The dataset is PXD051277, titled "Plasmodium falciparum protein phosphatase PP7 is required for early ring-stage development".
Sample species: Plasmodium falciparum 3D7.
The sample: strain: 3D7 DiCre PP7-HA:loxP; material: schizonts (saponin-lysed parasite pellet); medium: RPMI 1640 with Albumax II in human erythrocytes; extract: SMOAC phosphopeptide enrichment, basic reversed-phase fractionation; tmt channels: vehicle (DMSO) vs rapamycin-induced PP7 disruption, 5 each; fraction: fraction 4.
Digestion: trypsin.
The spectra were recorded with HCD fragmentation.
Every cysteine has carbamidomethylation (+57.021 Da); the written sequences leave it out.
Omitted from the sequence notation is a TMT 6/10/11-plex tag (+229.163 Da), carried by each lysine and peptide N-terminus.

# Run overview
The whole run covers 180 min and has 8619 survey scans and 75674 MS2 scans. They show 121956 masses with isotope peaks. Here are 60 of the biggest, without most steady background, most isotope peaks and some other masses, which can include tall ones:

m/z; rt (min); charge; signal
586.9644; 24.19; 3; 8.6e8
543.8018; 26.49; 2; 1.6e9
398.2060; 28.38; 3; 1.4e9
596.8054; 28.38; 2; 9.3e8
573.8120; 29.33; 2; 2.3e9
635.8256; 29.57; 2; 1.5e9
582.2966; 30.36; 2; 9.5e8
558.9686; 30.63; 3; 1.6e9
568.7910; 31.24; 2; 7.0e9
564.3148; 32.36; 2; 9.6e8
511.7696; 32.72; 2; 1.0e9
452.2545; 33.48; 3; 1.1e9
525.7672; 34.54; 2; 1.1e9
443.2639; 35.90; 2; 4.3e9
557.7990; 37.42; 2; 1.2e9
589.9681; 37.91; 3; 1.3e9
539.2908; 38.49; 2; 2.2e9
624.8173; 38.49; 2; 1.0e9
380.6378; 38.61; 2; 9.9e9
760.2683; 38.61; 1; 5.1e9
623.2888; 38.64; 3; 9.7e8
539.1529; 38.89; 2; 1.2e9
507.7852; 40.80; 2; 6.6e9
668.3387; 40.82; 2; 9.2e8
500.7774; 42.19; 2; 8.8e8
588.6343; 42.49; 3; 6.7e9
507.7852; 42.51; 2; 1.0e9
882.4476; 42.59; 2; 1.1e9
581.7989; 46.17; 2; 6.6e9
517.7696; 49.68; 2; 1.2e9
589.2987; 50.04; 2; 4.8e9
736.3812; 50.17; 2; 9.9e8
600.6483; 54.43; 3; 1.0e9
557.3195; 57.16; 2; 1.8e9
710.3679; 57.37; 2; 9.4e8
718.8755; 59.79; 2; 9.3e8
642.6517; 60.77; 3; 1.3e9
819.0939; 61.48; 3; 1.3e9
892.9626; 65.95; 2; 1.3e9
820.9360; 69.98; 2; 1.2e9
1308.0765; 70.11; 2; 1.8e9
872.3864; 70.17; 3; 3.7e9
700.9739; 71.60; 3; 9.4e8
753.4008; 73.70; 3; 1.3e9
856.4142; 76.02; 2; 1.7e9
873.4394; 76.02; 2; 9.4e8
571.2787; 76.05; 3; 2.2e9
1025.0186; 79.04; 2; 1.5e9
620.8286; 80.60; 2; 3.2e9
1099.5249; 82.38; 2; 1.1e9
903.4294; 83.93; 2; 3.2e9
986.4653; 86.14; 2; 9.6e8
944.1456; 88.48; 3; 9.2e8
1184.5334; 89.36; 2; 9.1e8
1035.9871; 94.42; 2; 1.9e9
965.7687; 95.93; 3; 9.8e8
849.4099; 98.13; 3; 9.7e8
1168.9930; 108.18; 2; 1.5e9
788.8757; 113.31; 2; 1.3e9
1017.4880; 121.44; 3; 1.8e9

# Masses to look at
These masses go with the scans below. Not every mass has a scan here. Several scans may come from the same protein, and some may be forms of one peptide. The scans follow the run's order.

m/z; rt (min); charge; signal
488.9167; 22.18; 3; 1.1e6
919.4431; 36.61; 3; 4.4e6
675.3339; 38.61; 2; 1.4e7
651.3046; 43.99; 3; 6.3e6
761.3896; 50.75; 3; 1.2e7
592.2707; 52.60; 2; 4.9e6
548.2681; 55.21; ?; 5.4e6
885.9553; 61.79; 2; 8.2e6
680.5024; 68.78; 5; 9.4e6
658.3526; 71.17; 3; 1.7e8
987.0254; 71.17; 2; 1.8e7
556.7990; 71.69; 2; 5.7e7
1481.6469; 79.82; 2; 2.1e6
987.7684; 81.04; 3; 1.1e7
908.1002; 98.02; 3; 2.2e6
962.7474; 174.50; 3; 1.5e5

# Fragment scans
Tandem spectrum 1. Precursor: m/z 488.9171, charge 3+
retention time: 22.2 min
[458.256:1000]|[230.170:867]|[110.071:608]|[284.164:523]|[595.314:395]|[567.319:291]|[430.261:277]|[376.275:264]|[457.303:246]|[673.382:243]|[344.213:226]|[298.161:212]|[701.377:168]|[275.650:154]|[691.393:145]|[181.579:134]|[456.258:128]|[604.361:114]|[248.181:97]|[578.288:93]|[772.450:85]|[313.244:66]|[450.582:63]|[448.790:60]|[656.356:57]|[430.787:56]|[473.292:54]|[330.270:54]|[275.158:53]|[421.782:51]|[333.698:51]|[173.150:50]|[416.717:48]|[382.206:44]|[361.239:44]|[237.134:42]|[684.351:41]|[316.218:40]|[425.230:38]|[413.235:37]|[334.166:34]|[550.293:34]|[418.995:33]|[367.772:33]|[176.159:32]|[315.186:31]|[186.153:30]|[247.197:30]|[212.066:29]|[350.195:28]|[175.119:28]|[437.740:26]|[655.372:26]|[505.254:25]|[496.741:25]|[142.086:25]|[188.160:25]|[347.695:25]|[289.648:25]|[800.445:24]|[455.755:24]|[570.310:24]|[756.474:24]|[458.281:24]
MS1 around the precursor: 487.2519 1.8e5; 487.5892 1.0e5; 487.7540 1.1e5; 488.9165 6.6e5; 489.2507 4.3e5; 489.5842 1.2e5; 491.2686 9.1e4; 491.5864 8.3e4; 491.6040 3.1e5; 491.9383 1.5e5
Assignments:
| m/z | ion |
|---|---|
| 376.275 | y1 |
| 604.361 | y3 |
| 344.213 | b1 |
| 458.256 | b2 |
| 595.314 | b3 |
| 298.161 | b3++ |
| 347.695 | b4++ |
| 473.292 | y2-NH3 |
| 673.382 | y4-H3PO4 |
| 772.450 | y5-H3PO4 |
| 578.288 | b3-NH3 |
| 289.648 | b3-NH3++ |
| 382.206 | b5-H3PO4++ |
| 316.218 | a1 |
| 430.261 | a2 |
| 567.319 | a3 |
| 456.258 | precursor-H3PO4+++ |
| 237.134 | internal-HV |
| 110.071 | H immonium |
| 230.170 | intact tag |
Possible peptides:
#1 NNHVS[Phospho]NNK 99%
Source protein: RNA-binding protein, putative (PF3D7_0416000, Q8I1S7)

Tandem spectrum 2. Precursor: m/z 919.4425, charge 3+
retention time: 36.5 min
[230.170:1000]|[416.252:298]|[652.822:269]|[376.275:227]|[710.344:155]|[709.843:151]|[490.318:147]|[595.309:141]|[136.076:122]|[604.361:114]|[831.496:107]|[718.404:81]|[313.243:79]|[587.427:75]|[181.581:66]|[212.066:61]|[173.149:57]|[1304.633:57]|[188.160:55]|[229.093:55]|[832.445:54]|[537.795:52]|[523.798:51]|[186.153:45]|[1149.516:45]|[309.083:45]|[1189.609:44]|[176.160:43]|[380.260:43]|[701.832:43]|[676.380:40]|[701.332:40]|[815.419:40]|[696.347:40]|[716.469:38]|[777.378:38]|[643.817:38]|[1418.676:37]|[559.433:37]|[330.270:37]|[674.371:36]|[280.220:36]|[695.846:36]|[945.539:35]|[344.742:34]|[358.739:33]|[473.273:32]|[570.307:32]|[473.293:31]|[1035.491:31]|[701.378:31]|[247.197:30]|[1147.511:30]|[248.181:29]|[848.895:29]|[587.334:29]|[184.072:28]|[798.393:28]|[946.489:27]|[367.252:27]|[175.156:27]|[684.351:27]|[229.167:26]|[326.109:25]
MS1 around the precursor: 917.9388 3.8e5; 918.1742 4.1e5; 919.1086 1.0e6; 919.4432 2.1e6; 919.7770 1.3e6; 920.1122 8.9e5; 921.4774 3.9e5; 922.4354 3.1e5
Assignments:
| m/z | ion |
|---|---|
| 376.275 | y1 |
| 490.318 | y2 |
| 604.361 | y3 |
| 718.404 | y4 |
| 832.445 | y5 |
| 946.489 | y6 |
| 587.427 | b1 |
| 716.469 | b2 |
| 358.739 | b2++ |
| 831.496 | b3 |
| 416.252 | b3++ |
| 945.539 | b4 |
| 473.273 | b4++ |
| 537.795 | b5++ |
| 1189.609 | b6 |
| 595.309 | b6++ |
| 1304.633 | b7 |
| 652.822 | b7++ |
| 1418.676 | b8 |
| 709.843 | b8++ |
| 473.293 | y2-NH3 |
| 587.334 | y3-NH3 |
| 701.378 | y4-NH3 |
| 815.419 | y5-NH3 |
| 643.817 | b7-H2O++ |
| 701.332 | b8-NH3++ |
| 559.433 | a1 |
| 229.093 | internal-NN |
| 136.076 | Y immonium |
| 230.170 | intact tag |
| 701.832 | b8-NH3++ isotope |
| 710.344 | b8++ isotope |
Possible peptides:
#1 KEDNEDDNYNNNNNNNK via the M+1 peak 90%
Source protein: Uncharacterized protein (PF3D7_1206300, A0A143ZZM5)

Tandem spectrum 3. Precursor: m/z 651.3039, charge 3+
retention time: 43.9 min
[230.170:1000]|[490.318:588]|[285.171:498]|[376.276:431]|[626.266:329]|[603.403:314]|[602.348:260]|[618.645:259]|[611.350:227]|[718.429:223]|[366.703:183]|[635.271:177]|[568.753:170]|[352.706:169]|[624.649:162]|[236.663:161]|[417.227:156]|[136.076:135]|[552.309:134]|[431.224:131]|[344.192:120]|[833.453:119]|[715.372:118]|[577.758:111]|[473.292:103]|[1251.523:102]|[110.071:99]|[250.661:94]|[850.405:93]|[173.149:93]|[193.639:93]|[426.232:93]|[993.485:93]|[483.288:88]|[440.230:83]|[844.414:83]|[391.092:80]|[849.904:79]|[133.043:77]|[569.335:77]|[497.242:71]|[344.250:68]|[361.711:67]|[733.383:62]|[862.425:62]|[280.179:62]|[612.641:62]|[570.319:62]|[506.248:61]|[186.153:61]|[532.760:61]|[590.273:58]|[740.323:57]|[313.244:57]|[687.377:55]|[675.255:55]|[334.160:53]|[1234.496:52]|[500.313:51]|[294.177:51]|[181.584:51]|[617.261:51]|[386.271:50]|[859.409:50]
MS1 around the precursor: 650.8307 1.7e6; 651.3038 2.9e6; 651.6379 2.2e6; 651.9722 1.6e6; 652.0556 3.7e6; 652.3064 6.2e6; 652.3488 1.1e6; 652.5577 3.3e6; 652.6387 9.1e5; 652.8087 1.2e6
Assignments:
| m/z | ion |
|---|---|
| 376.276 | y1 |
| 490.318 | y2 |
| 603.403 | y3 |
| 718.429 | y4 |
| 833.453 | y5 |
| 417.227 | y5++ |
| 993.485 | y6 |
| 497.242 | y6++ |
| 386.271 | b1 |
| 193.639 | b1++ |
| 500.313 | b2 |
| 250.661 | b2++ |
| 334.160 | b3++ |
| 675.255 | b8++ |
| 473.292 | y2-NH3 |
| 483.288 | b2-NH3 |
| 569.335 | b3-H3PO4 |
| 285.171 | b3-H3PO4++ |
| 366.703 | b4-H3PO4++ |
| 431.224 | b5-H3PO4++ |
| 568.753 | b7-H3PO4++ |
| 1251.523 | b8-H3PO4 |
| 626.266 | b8-H3PO4++ |
| 618.645 | precursor-H3PO4+++ |
| 391.092 | internal-CDD |
| 133.043 | C(cam) immonium |
| 136.076 | Y immonium |
| 230.170 | intact tag |
Possible peptides:
#1 RNS[Phospho]YECDDLNK 99%
Source protein: t-SNARE coiled-coil homology domain-containing protein (PF3D7_1427300, Q8ILJ1)

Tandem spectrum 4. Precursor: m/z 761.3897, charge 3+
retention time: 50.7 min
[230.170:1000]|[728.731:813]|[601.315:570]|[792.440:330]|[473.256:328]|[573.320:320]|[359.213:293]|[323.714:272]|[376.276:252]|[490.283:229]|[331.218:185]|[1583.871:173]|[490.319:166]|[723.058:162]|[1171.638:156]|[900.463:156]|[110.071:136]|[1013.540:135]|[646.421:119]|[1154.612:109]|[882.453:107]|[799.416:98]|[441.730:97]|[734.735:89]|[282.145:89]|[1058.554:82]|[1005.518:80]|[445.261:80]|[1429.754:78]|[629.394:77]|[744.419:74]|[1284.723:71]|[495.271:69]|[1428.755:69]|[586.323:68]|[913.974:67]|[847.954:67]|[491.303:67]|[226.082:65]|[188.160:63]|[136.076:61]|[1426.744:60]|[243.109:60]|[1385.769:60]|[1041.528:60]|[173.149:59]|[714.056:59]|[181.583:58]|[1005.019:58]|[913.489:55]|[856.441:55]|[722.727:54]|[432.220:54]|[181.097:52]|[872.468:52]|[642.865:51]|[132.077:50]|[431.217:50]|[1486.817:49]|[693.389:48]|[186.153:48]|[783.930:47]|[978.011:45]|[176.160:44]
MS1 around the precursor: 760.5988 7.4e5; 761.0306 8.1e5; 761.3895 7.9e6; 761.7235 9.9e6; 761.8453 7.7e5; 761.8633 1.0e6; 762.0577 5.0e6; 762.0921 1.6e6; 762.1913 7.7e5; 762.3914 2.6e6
Assignments:
| m/z | ion |
|---|---|
| 376.276 | y1 |
| 490.319 | y2 |
| 646.421 | y3 |
| 323.714 | y3++ |
| 495.271 | y6++ |
| 359.213 | b1 |
| 473.256 | b2 |
| 601.315 | b3 |
| 799.416 | b5 |
| 900.463 | b6 |
| 1013.540 | b7 |
| 629.394 | y3-NH3 |
| 744.419 | y4-NH3 |
| 1058.554 | y7-H3PO4 |
| 1171.638 | y8-H3PO4 |
| 586.323 | y8-H3PO4++ |
| 1284.723 | y9-H3PO4 |
| 642.865 | y9-H3PO4++ |
| 1385.769 | y10-H3PO4 |
| 693.389 | y10-H3PO4++ |
| 1486.817 | y11-H3PO4 |
| 1583.871 | y12-H3PO4 |
| 792.440 | y12-H3PO4++ |
| 913.489 | y14-H3PO4++ |
| 882.453 | b6-H2O |
| 331.218 | a1 |
| 445.261 | a2 |
| 573.320 | a3 |
| 872.468 | a6 |
| 728.731 | precursor-H3PO4+++ |
| 243.109 | internal-NQ |
| 230.170 | intact tag |
Possible peptides:
#1 ENQPTTLLS[Phospho]NNDRNK 99%
Source protein: RNA-binding protein, putative (PF3D7_0416000, Q8I1S7)

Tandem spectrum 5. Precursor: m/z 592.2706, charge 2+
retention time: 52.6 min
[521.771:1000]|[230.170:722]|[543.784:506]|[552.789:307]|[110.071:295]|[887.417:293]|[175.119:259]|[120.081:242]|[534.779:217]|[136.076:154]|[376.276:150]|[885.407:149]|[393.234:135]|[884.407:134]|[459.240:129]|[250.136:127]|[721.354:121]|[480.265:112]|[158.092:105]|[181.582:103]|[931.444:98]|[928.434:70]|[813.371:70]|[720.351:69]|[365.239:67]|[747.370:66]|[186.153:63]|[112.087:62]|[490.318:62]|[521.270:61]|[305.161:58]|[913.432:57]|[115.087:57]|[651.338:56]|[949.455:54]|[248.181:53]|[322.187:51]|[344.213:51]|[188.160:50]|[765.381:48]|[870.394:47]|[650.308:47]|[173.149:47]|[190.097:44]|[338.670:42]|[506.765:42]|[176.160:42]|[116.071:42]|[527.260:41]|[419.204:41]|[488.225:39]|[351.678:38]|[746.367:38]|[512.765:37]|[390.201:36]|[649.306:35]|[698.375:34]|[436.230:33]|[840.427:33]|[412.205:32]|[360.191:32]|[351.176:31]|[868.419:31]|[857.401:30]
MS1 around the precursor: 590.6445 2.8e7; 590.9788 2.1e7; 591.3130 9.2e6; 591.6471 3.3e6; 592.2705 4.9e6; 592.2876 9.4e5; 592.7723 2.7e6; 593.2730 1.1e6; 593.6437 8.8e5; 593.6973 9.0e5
Assignments:
| m/z | ion |
|---|---|
| 175.119 | y1 |
| 322.187 | y2 |
| 436.230 | y3 |
| 393.234 | b1 |
| 480.265 | b2 |
| 158.092 | y1-NH3 |
| 305.161 | y2-NH3 |
| 419.204 | y3-NH3 |
| 365.239 | a1 |
| 112.087 | R-NH3 immonium |
| 120.081 | F immonium |
| 136.076 | Y immonium |
| 230.170 | intact tag |
Possible peptides:
#1 YST[Phospho]SNFR 50%
#2 YSTS[Phospho]NFR 45%
The peaks do not settle the modification site.
Source protein: t-SNARE coiled-coil homology domain-containing protein (PF3D7_1427300, Q8ILJ1)

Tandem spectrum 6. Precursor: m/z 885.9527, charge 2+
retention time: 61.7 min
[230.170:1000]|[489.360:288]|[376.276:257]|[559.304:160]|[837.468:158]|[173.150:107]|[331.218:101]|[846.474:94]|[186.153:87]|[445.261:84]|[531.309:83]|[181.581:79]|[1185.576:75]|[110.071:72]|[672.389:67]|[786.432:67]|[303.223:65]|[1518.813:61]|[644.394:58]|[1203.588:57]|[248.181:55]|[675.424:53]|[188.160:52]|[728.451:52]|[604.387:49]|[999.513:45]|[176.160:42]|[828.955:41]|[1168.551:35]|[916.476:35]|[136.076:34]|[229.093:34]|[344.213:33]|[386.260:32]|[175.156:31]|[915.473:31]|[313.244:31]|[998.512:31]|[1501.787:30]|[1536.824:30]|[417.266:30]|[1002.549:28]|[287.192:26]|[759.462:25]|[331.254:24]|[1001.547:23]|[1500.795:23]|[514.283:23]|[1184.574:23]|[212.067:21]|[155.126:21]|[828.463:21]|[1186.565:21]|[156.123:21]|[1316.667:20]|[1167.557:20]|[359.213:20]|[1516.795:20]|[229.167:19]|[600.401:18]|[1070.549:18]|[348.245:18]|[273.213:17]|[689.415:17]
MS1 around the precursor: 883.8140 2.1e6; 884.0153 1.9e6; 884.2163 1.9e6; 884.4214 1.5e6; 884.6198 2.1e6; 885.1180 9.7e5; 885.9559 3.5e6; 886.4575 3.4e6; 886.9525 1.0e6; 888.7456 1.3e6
Assignments:
| m/z | ion |
|---|---|
| 376.276 | y1 |
| 489.360 | y2 |
| 604.387 | y3 |
| 675.424 | y4 |
| 331.218 | b1 |
| 445.261 | b2 |
| 559.304 | b3 |
| 672.389 | b4 |
| 786.432 | b5 |
| 915.473 | b6 |
| 1001.547 | y7-H3PO4 |
| 998.512 | b7-H3PO4 |
| 1184.574 | b9-H3PO4 |
| 303.223 | a1 |
| 417.266 | a2 |
| 531.309 | a3 |
| 644.394 | a4 |
| 230.170 | intact tag |
| 916.476 | b6 isotope |
| 1002.549 | y7-H3PO4 isotope |
Possible peptides:
#1 TNNLNET[Phospho]ADLK 99%
Source protein: t-SNARE coiled-coil homology domain-containing protein (PF3D7_1427300, Q8ILJ1)

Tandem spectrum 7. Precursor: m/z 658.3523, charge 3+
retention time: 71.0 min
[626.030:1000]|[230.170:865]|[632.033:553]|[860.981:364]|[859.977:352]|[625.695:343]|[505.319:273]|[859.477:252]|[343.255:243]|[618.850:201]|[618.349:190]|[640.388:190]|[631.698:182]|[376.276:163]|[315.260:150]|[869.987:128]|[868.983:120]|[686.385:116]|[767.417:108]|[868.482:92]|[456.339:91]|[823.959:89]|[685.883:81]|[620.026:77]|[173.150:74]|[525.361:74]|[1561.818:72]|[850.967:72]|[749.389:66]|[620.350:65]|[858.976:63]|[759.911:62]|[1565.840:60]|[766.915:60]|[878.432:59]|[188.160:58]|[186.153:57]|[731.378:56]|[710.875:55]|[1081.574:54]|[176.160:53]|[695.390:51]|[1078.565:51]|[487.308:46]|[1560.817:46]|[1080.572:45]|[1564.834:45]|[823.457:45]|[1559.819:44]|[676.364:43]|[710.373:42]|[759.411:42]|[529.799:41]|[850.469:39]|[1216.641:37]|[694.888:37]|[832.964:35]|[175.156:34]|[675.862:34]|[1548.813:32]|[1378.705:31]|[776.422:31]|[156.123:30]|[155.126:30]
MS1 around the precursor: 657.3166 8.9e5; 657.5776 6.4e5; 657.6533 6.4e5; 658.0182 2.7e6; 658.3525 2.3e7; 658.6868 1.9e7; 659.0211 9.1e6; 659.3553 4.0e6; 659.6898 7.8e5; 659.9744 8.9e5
Assignments:
| m/z | ion |
|---|---|
| 376.276 | y1 |
| 505.319 | y2 |
| 620.350 | y3 |
| 749.389 | y4 |
| 878.432 | y5 |
| 618.349 | y6++ |
| 675.862 | y7++ |
| 343.255 | b1 |
| 456.339 | b2 |
| 487.308 | y2-H2O |
| 731.378 | y4-H2O |
| 710.373 | y8-H3PO4++ |
| 766.915 | y9-H3PO4++ |
| 525.361 | b3-H3PO4 |
| 640.388 | b4-H3PO4 |
| 685.883 | b8-H3PO4++ |
| 315.260 | a1 |
| 625.695 | precursor-H3PO4+++ |
| 230.170 | intact tag |
| 618.850 | y6++ isotope |
| 676.364 | y7++ isotope |
| 686.385 | b8-H3PO4++ isotope |
| 710.875 | y8-H3PO4++ isotope |
| 767.417 | y9-H3PO4++ isotope |
Possible peptides:
#1 LLS[Phospho]DKEEDEK 99%
Source protein: RNA-binding protein, putative (PF3D7_0416000, Q8I1S7)

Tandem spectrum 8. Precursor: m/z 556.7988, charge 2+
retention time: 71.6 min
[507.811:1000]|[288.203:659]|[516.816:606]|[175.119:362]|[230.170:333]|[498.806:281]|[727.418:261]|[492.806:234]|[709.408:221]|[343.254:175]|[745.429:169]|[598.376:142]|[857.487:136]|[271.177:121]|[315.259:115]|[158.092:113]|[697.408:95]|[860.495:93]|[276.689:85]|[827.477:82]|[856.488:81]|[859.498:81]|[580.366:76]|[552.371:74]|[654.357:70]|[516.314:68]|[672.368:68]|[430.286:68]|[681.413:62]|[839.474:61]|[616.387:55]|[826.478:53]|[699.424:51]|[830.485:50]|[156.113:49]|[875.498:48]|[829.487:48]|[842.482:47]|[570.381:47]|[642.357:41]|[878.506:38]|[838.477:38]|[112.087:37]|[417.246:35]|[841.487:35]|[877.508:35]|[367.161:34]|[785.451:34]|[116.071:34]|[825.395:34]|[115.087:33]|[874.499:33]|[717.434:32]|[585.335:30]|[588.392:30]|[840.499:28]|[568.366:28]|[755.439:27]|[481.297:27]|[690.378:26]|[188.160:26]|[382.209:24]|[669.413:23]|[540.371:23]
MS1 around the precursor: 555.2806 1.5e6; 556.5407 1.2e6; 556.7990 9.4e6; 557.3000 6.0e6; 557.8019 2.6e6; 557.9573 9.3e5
Assignments:
| m/z | ion |
|---|---|
| 175.119 | y1 |
| 288.203 | y2 |
| 417.246 | y3 |
| 516.314 | y4 |
| 343.254 | b1 |
| 430.286 | b2 |
| 825.395 | b5 |
| 158.092 | y1-NH3 |
| 271.177 | y2-NH3 |
| 585.335 | y5-H3PO4 |
| 672.368 | y6-H3PO4 |
| 598.376 | b4-H3PO4 |
| 727.418 | b5-H3PO4 |
| 840.499 | b6-H3PO4 |
| 315.259 | a1 |
| 507.811 | precursor-H3PO4++ |
| 112.087 | R-NH3 immonium |
| 230.170 | intact tag |
Possible peptides:
#1 LSS[Phospho]VELR 98%
Source protein: RNA-binding protein, putative (PF3D7_0416000, Q8I1S7)

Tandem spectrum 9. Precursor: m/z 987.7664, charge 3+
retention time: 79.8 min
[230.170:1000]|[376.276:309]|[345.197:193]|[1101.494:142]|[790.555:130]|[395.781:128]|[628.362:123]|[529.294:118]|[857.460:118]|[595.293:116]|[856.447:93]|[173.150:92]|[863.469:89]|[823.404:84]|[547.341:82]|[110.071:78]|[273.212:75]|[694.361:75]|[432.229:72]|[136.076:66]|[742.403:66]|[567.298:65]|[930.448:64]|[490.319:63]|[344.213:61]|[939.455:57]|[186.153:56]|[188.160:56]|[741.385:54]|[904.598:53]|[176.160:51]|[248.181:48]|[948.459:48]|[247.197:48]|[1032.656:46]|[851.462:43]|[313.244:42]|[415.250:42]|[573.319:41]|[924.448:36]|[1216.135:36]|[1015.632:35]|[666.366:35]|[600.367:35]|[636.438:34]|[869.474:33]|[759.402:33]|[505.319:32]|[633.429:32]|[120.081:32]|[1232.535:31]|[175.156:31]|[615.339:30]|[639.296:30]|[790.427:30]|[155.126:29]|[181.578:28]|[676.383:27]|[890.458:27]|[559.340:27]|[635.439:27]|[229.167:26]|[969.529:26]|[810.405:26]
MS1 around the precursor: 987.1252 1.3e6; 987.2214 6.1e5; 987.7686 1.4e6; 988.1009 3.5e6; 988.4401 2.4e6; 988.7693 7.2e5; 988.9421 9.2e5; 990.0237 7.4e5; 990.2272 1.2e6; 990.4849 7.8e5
Assignments:
| m/z | ion |
|---|---|
| 376.276 | y1 |
| 490.319 | y2 |
| 547.341 | y3 |
| 676.383 | y4 |
| 790.427 | y5 |
| 344.213 | b1 |
| 415.250 | b2 |
| 529.294 | b3 |
| 628.362 | b4 |
| 742.403 | b5 |
| 856.447 | b6 |
| 969.529 | b7 |
| 600.367 | a4 |
| 136.076 | Y immonium |
| 230.170 | intact tag |
Possible peptides:
#1 NANVNNLNY[Phospho]SYAS[Phospho]NNENEGNK 25%
#2 NANVNNLNYS[Phospho]YAS[Phospho]NNENEGNK 20%
#3 NANVNNLNY[Phospho]S[Phospho]YASNNENEGNK 20%
#4 NANVNNLNY[Phospho]SY[Phospho]ASNNENEGNK 10%
The peaks do not settle the modification site.
Source protein: t-SNARE coiled-coil homology domain-containing protein (PF3D7_1427300, Q8ILJ1), if the peptide is right

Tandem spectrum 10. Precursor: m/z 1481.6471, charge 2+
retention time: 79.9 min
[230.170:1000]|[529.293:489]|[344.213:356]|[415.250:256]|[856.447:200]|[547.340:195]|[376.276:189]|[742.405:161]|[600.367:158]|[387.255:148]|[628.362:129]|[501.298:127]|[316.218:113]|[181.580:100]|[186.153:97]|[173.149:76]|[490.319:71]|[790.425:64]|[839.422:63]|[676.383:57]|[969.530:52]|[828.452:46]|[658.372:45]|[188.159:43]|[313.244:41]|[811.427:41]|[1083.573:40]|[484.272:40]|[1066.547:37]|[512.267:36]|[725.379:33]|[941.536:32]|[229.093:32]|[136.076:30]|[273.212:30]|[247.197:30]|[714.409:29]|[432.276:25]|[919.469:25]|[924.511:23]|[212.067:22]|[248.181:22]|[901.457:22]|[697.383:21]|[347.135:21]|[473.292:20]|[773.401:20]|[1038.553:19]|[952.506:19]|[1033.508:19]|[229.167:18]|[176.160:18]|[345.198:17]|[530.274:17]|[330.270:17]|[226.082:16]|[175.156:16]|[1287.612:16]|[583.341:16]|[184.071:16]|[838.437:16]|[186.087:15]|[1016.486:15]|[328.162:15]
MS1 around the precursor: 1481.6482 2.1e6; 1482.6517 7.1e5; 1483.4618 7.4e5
Assignments:
| m/z | ion |
|---|---|
| 376.276 | y1 |
| 490.319 | y2 |
| 547.340 | y3 |
| 676.383 | y4 |
| 790.425 | y5 |
| 919.469 | y6 |
| 1033.508 | y7 |
| 344.213 | b1 |
| 415.250 | b2 |
| 529.293 | b3 |
| 628.362 | b4 |
| 742.405 | b5 |
| 856.447 | b6 |
| 969.530 | b7 |
| 1083.573 | b8 |
| 473.292 | y2-NH3 |
| 658.372 | y4-H2O |
| 773.401 | y5-NH3 |
| 901.457 | y6-H2O |
| 1016.486 | y7-NH3 |
| 1287.612 | y10-H3PO4 |
| 512.267 | b3-NH3 |
| 725.379 | b5-NH3 |
| 838.437 | b6-H2O |
| 839.422 | b6-NH3 |
| 952.506 | b7-NH3 |
| 1066.547 | b8-NH3 |
| 316.218 | a1 |
| 387.255 | a2 |
| 501.298 | a3 |
| 600.367 | a4 |
| 714.409 | a5 |
| 828.452 | a6 |
| 941.536 | a7 |
| 186.087 | internal-AN |
| 229.093 | internal-NN |
| 328.162 | internal-NVN |
| 136.076 | Y immonium |
| 230.170 | intact tag |
Possible peptides:
#1 NANVNNLNYS[Phospho]YAS[Phospho]NNENEGNK via the M+1 peak 60%
#2 NANVNNLNY[Phospho]SYAS[Phospho]NNENEGNK via the M+1 peak 15%
#3 NANVNNLNYSY[Phospho]AS[Phospho]NNENEGNK via the M+1 peak 10%
#4 NANVNNLNY[Phospho]S[Phospho]YASNNENEGNK via the M+1 peak 5%
The peaks do not settle the modification site.
Source protein: t-SNARE coiled-coil homology domain-containing protein (PF3D7_1427300, Q8ILJ1)

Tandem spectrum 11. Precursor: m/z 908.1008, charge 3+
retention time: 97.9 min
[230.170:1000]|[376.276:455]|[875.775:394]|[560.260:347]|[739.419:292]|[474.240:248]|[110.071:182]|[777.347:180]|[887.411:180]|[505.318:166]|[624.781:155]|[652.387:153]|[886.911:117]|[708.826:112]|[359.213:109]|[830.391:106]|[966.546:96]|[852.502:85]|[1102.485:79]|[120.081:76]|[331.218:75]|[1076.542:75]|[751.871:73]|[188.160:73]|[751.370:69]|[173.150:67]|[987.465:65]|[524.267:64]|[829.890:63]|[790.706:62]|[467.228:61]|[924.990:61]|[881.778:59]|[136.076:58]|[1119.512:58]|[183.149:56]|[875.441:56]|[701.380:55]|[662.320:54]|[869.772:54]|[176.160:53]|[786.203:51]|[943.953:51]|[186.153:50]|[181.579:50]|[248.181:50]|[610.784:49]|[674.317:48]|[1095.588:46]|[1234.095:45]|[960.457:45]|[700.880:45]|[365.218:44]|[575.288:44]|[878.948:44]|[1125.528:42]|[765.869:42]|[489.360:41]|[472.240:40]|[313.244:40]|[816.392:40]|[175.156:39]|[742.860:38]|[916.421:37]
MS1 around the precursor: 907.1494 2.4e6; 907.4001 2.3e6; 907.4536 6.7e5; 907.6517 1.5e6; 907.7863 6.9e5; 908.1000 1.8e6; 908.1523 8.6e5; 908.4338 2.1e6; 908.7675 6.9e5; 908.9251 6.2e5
Assignments:
| m/z | ion |
|---|---|
| 376.276 | y1 |
| 505.318 | y2 |
| 652.387 | y3 |
| 739.419 | y4 |
| 852.502 | y5 |
| 966.546 | y6 |
| 1095.588 | y7 |
| 359.213 | b1 |
| 474.240 | b2 |
| 575.288 | b3 |
| 662.320 | b4 |
| 777.347 | b5 |
| 467.228 | b6++ |
| 1119.512 | b8 |
| 560.260 | b8++ |
| 624.781 | b9++ |
| 674.317 | b10++ |
| 916.421 | b6-NH3 |
| 987.465 | b7-NH3 |
| 1102.485 | b8-NH3 |
| 708.826 | b11-H3PO4++ |
| 829.890 | b13-H3PO4++ |
| 886.911 | b14-H3PO4++ |
| 331.218 | a1 |
| 875.441 | precursor-H3PO4+++ |
| 120.081 | F immonium |
| 230.170 | intact tag |
| 830.391 | b13-H3PO4++ isotope |
| 887.411 | b14-H3PO4++ isotope |
Possible peptides:
#1 EDTSDRADEVS[Phospho]LENLSFEK 99%
Source protein: RNA-binding protein, putative (PF3D7_0416000, Q8I1S7)

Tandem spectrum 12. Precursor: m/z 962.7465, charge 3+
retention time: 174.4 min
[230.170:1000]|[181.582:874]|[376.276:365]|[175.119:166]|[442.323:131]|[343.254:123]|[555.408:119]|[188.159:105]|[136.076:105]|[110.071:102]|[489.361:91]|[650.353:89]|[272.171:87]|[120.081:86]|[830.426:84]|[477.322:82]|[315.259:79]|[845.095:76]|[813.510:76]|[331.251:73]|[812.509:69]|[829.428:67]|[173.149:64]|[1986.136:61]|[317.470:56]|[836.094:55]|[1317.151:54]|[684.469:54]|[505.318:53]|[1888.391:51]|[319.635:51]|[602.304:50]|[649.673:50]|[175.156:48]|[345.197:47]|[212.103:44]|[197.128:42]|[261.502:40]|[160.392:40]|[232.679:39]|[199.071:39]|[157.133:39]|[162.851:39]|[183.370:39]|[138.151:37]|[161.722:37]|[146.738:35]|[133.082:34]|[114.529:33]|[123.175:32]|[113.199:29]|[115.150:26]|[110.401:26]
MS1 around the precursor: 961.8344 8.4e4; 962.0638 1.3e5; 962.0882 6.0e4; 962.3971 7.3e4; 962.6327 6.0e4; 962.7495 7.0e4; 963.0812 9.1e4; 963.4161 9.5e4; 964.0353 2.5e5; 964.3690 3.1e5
Assignments: no ion series assigned
Possible peptides: none found

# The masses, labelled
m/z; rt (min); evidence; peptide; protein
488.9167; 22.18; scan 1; NNHVS[Phospho]NNK; RNA-binding protein, putative (Q8I1S7)
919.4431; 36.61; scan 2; KEDNEDDNYNNNNNNNK via the M+1 peak; Uncharacterized protein (A0A143ZZM5)
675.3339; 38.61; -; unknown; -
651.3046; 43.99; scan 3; RNS[Phospho]YECDDLNK; t-SNARE coiled-coil homology domain-containing protein (Q8ILJ1)
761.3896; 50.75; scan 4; ENQPTTLLS[Phospho]NNDRNK; RNA-binding protein, putative (Q8I1S7)
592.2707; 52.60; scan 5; YST[Phospho]SNFR (site uncertain); t-SNARE coiled-coil homology domain-containing protein (Q8ILJ1)
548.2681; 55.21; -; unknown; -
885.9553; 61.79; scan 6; TNNLNET[Phospho]ADLK; t-SNARE coiled-coil homology domain-containing protein (Q8ILJ1)
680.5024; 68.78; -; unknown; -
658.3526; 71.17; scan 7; LLS[Phospho]DKEEDEK; RNA-binding protein, putative (Q8I1S7)
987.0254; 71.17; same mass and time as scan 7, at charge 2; LLS[Phospho]DKEEDEK; RNA-binding protein, putative (Q8I1S7)
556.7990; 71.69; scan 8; LSS[Phospho]VELR; RNA-binding protein, putative (Q8I1S7)
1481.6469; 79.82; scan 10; NANVNNLNYS[Phospho]YAS[Phospho]NNENEGNK via the M+1 peak (site uncertain); t-SNARE coiled-coil homology domain-containing protein (Q8ILJ1)
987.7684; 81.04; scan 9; NANVNNLNY[Phospho]SYAS[Phospho]NNENEGNK (only a guess); t-SNARE coiled-coil homology domain-containing protein (Q8ILJ1), if the peptide is right
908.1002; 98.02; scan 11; EDTSDRADEVS[Phospho]LENLSFEK; RNA-binding protein, putative (Q8I1S7)
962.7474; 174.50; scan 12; unknown; -

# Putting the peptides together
- Scans 1, 4, 7, 8 and 11: 5 peptides of RNA-binding protein, putative (PF3D7_0416000, Q8I1S7). These scans cover residues 6-24, 50-59, 92-114 and 270-276 of its 579 residues.
- Scans 3, 5, 6 and 10: 4 peptides of t-SNARE coiled-coil homology domain-containing protein (PF3D7_1427300, Q8ILJ1). These scans cover residues 310-316, 739-759, 875-885 and 1016-1026 of its 1477 residues. Scan 9 may belong here too.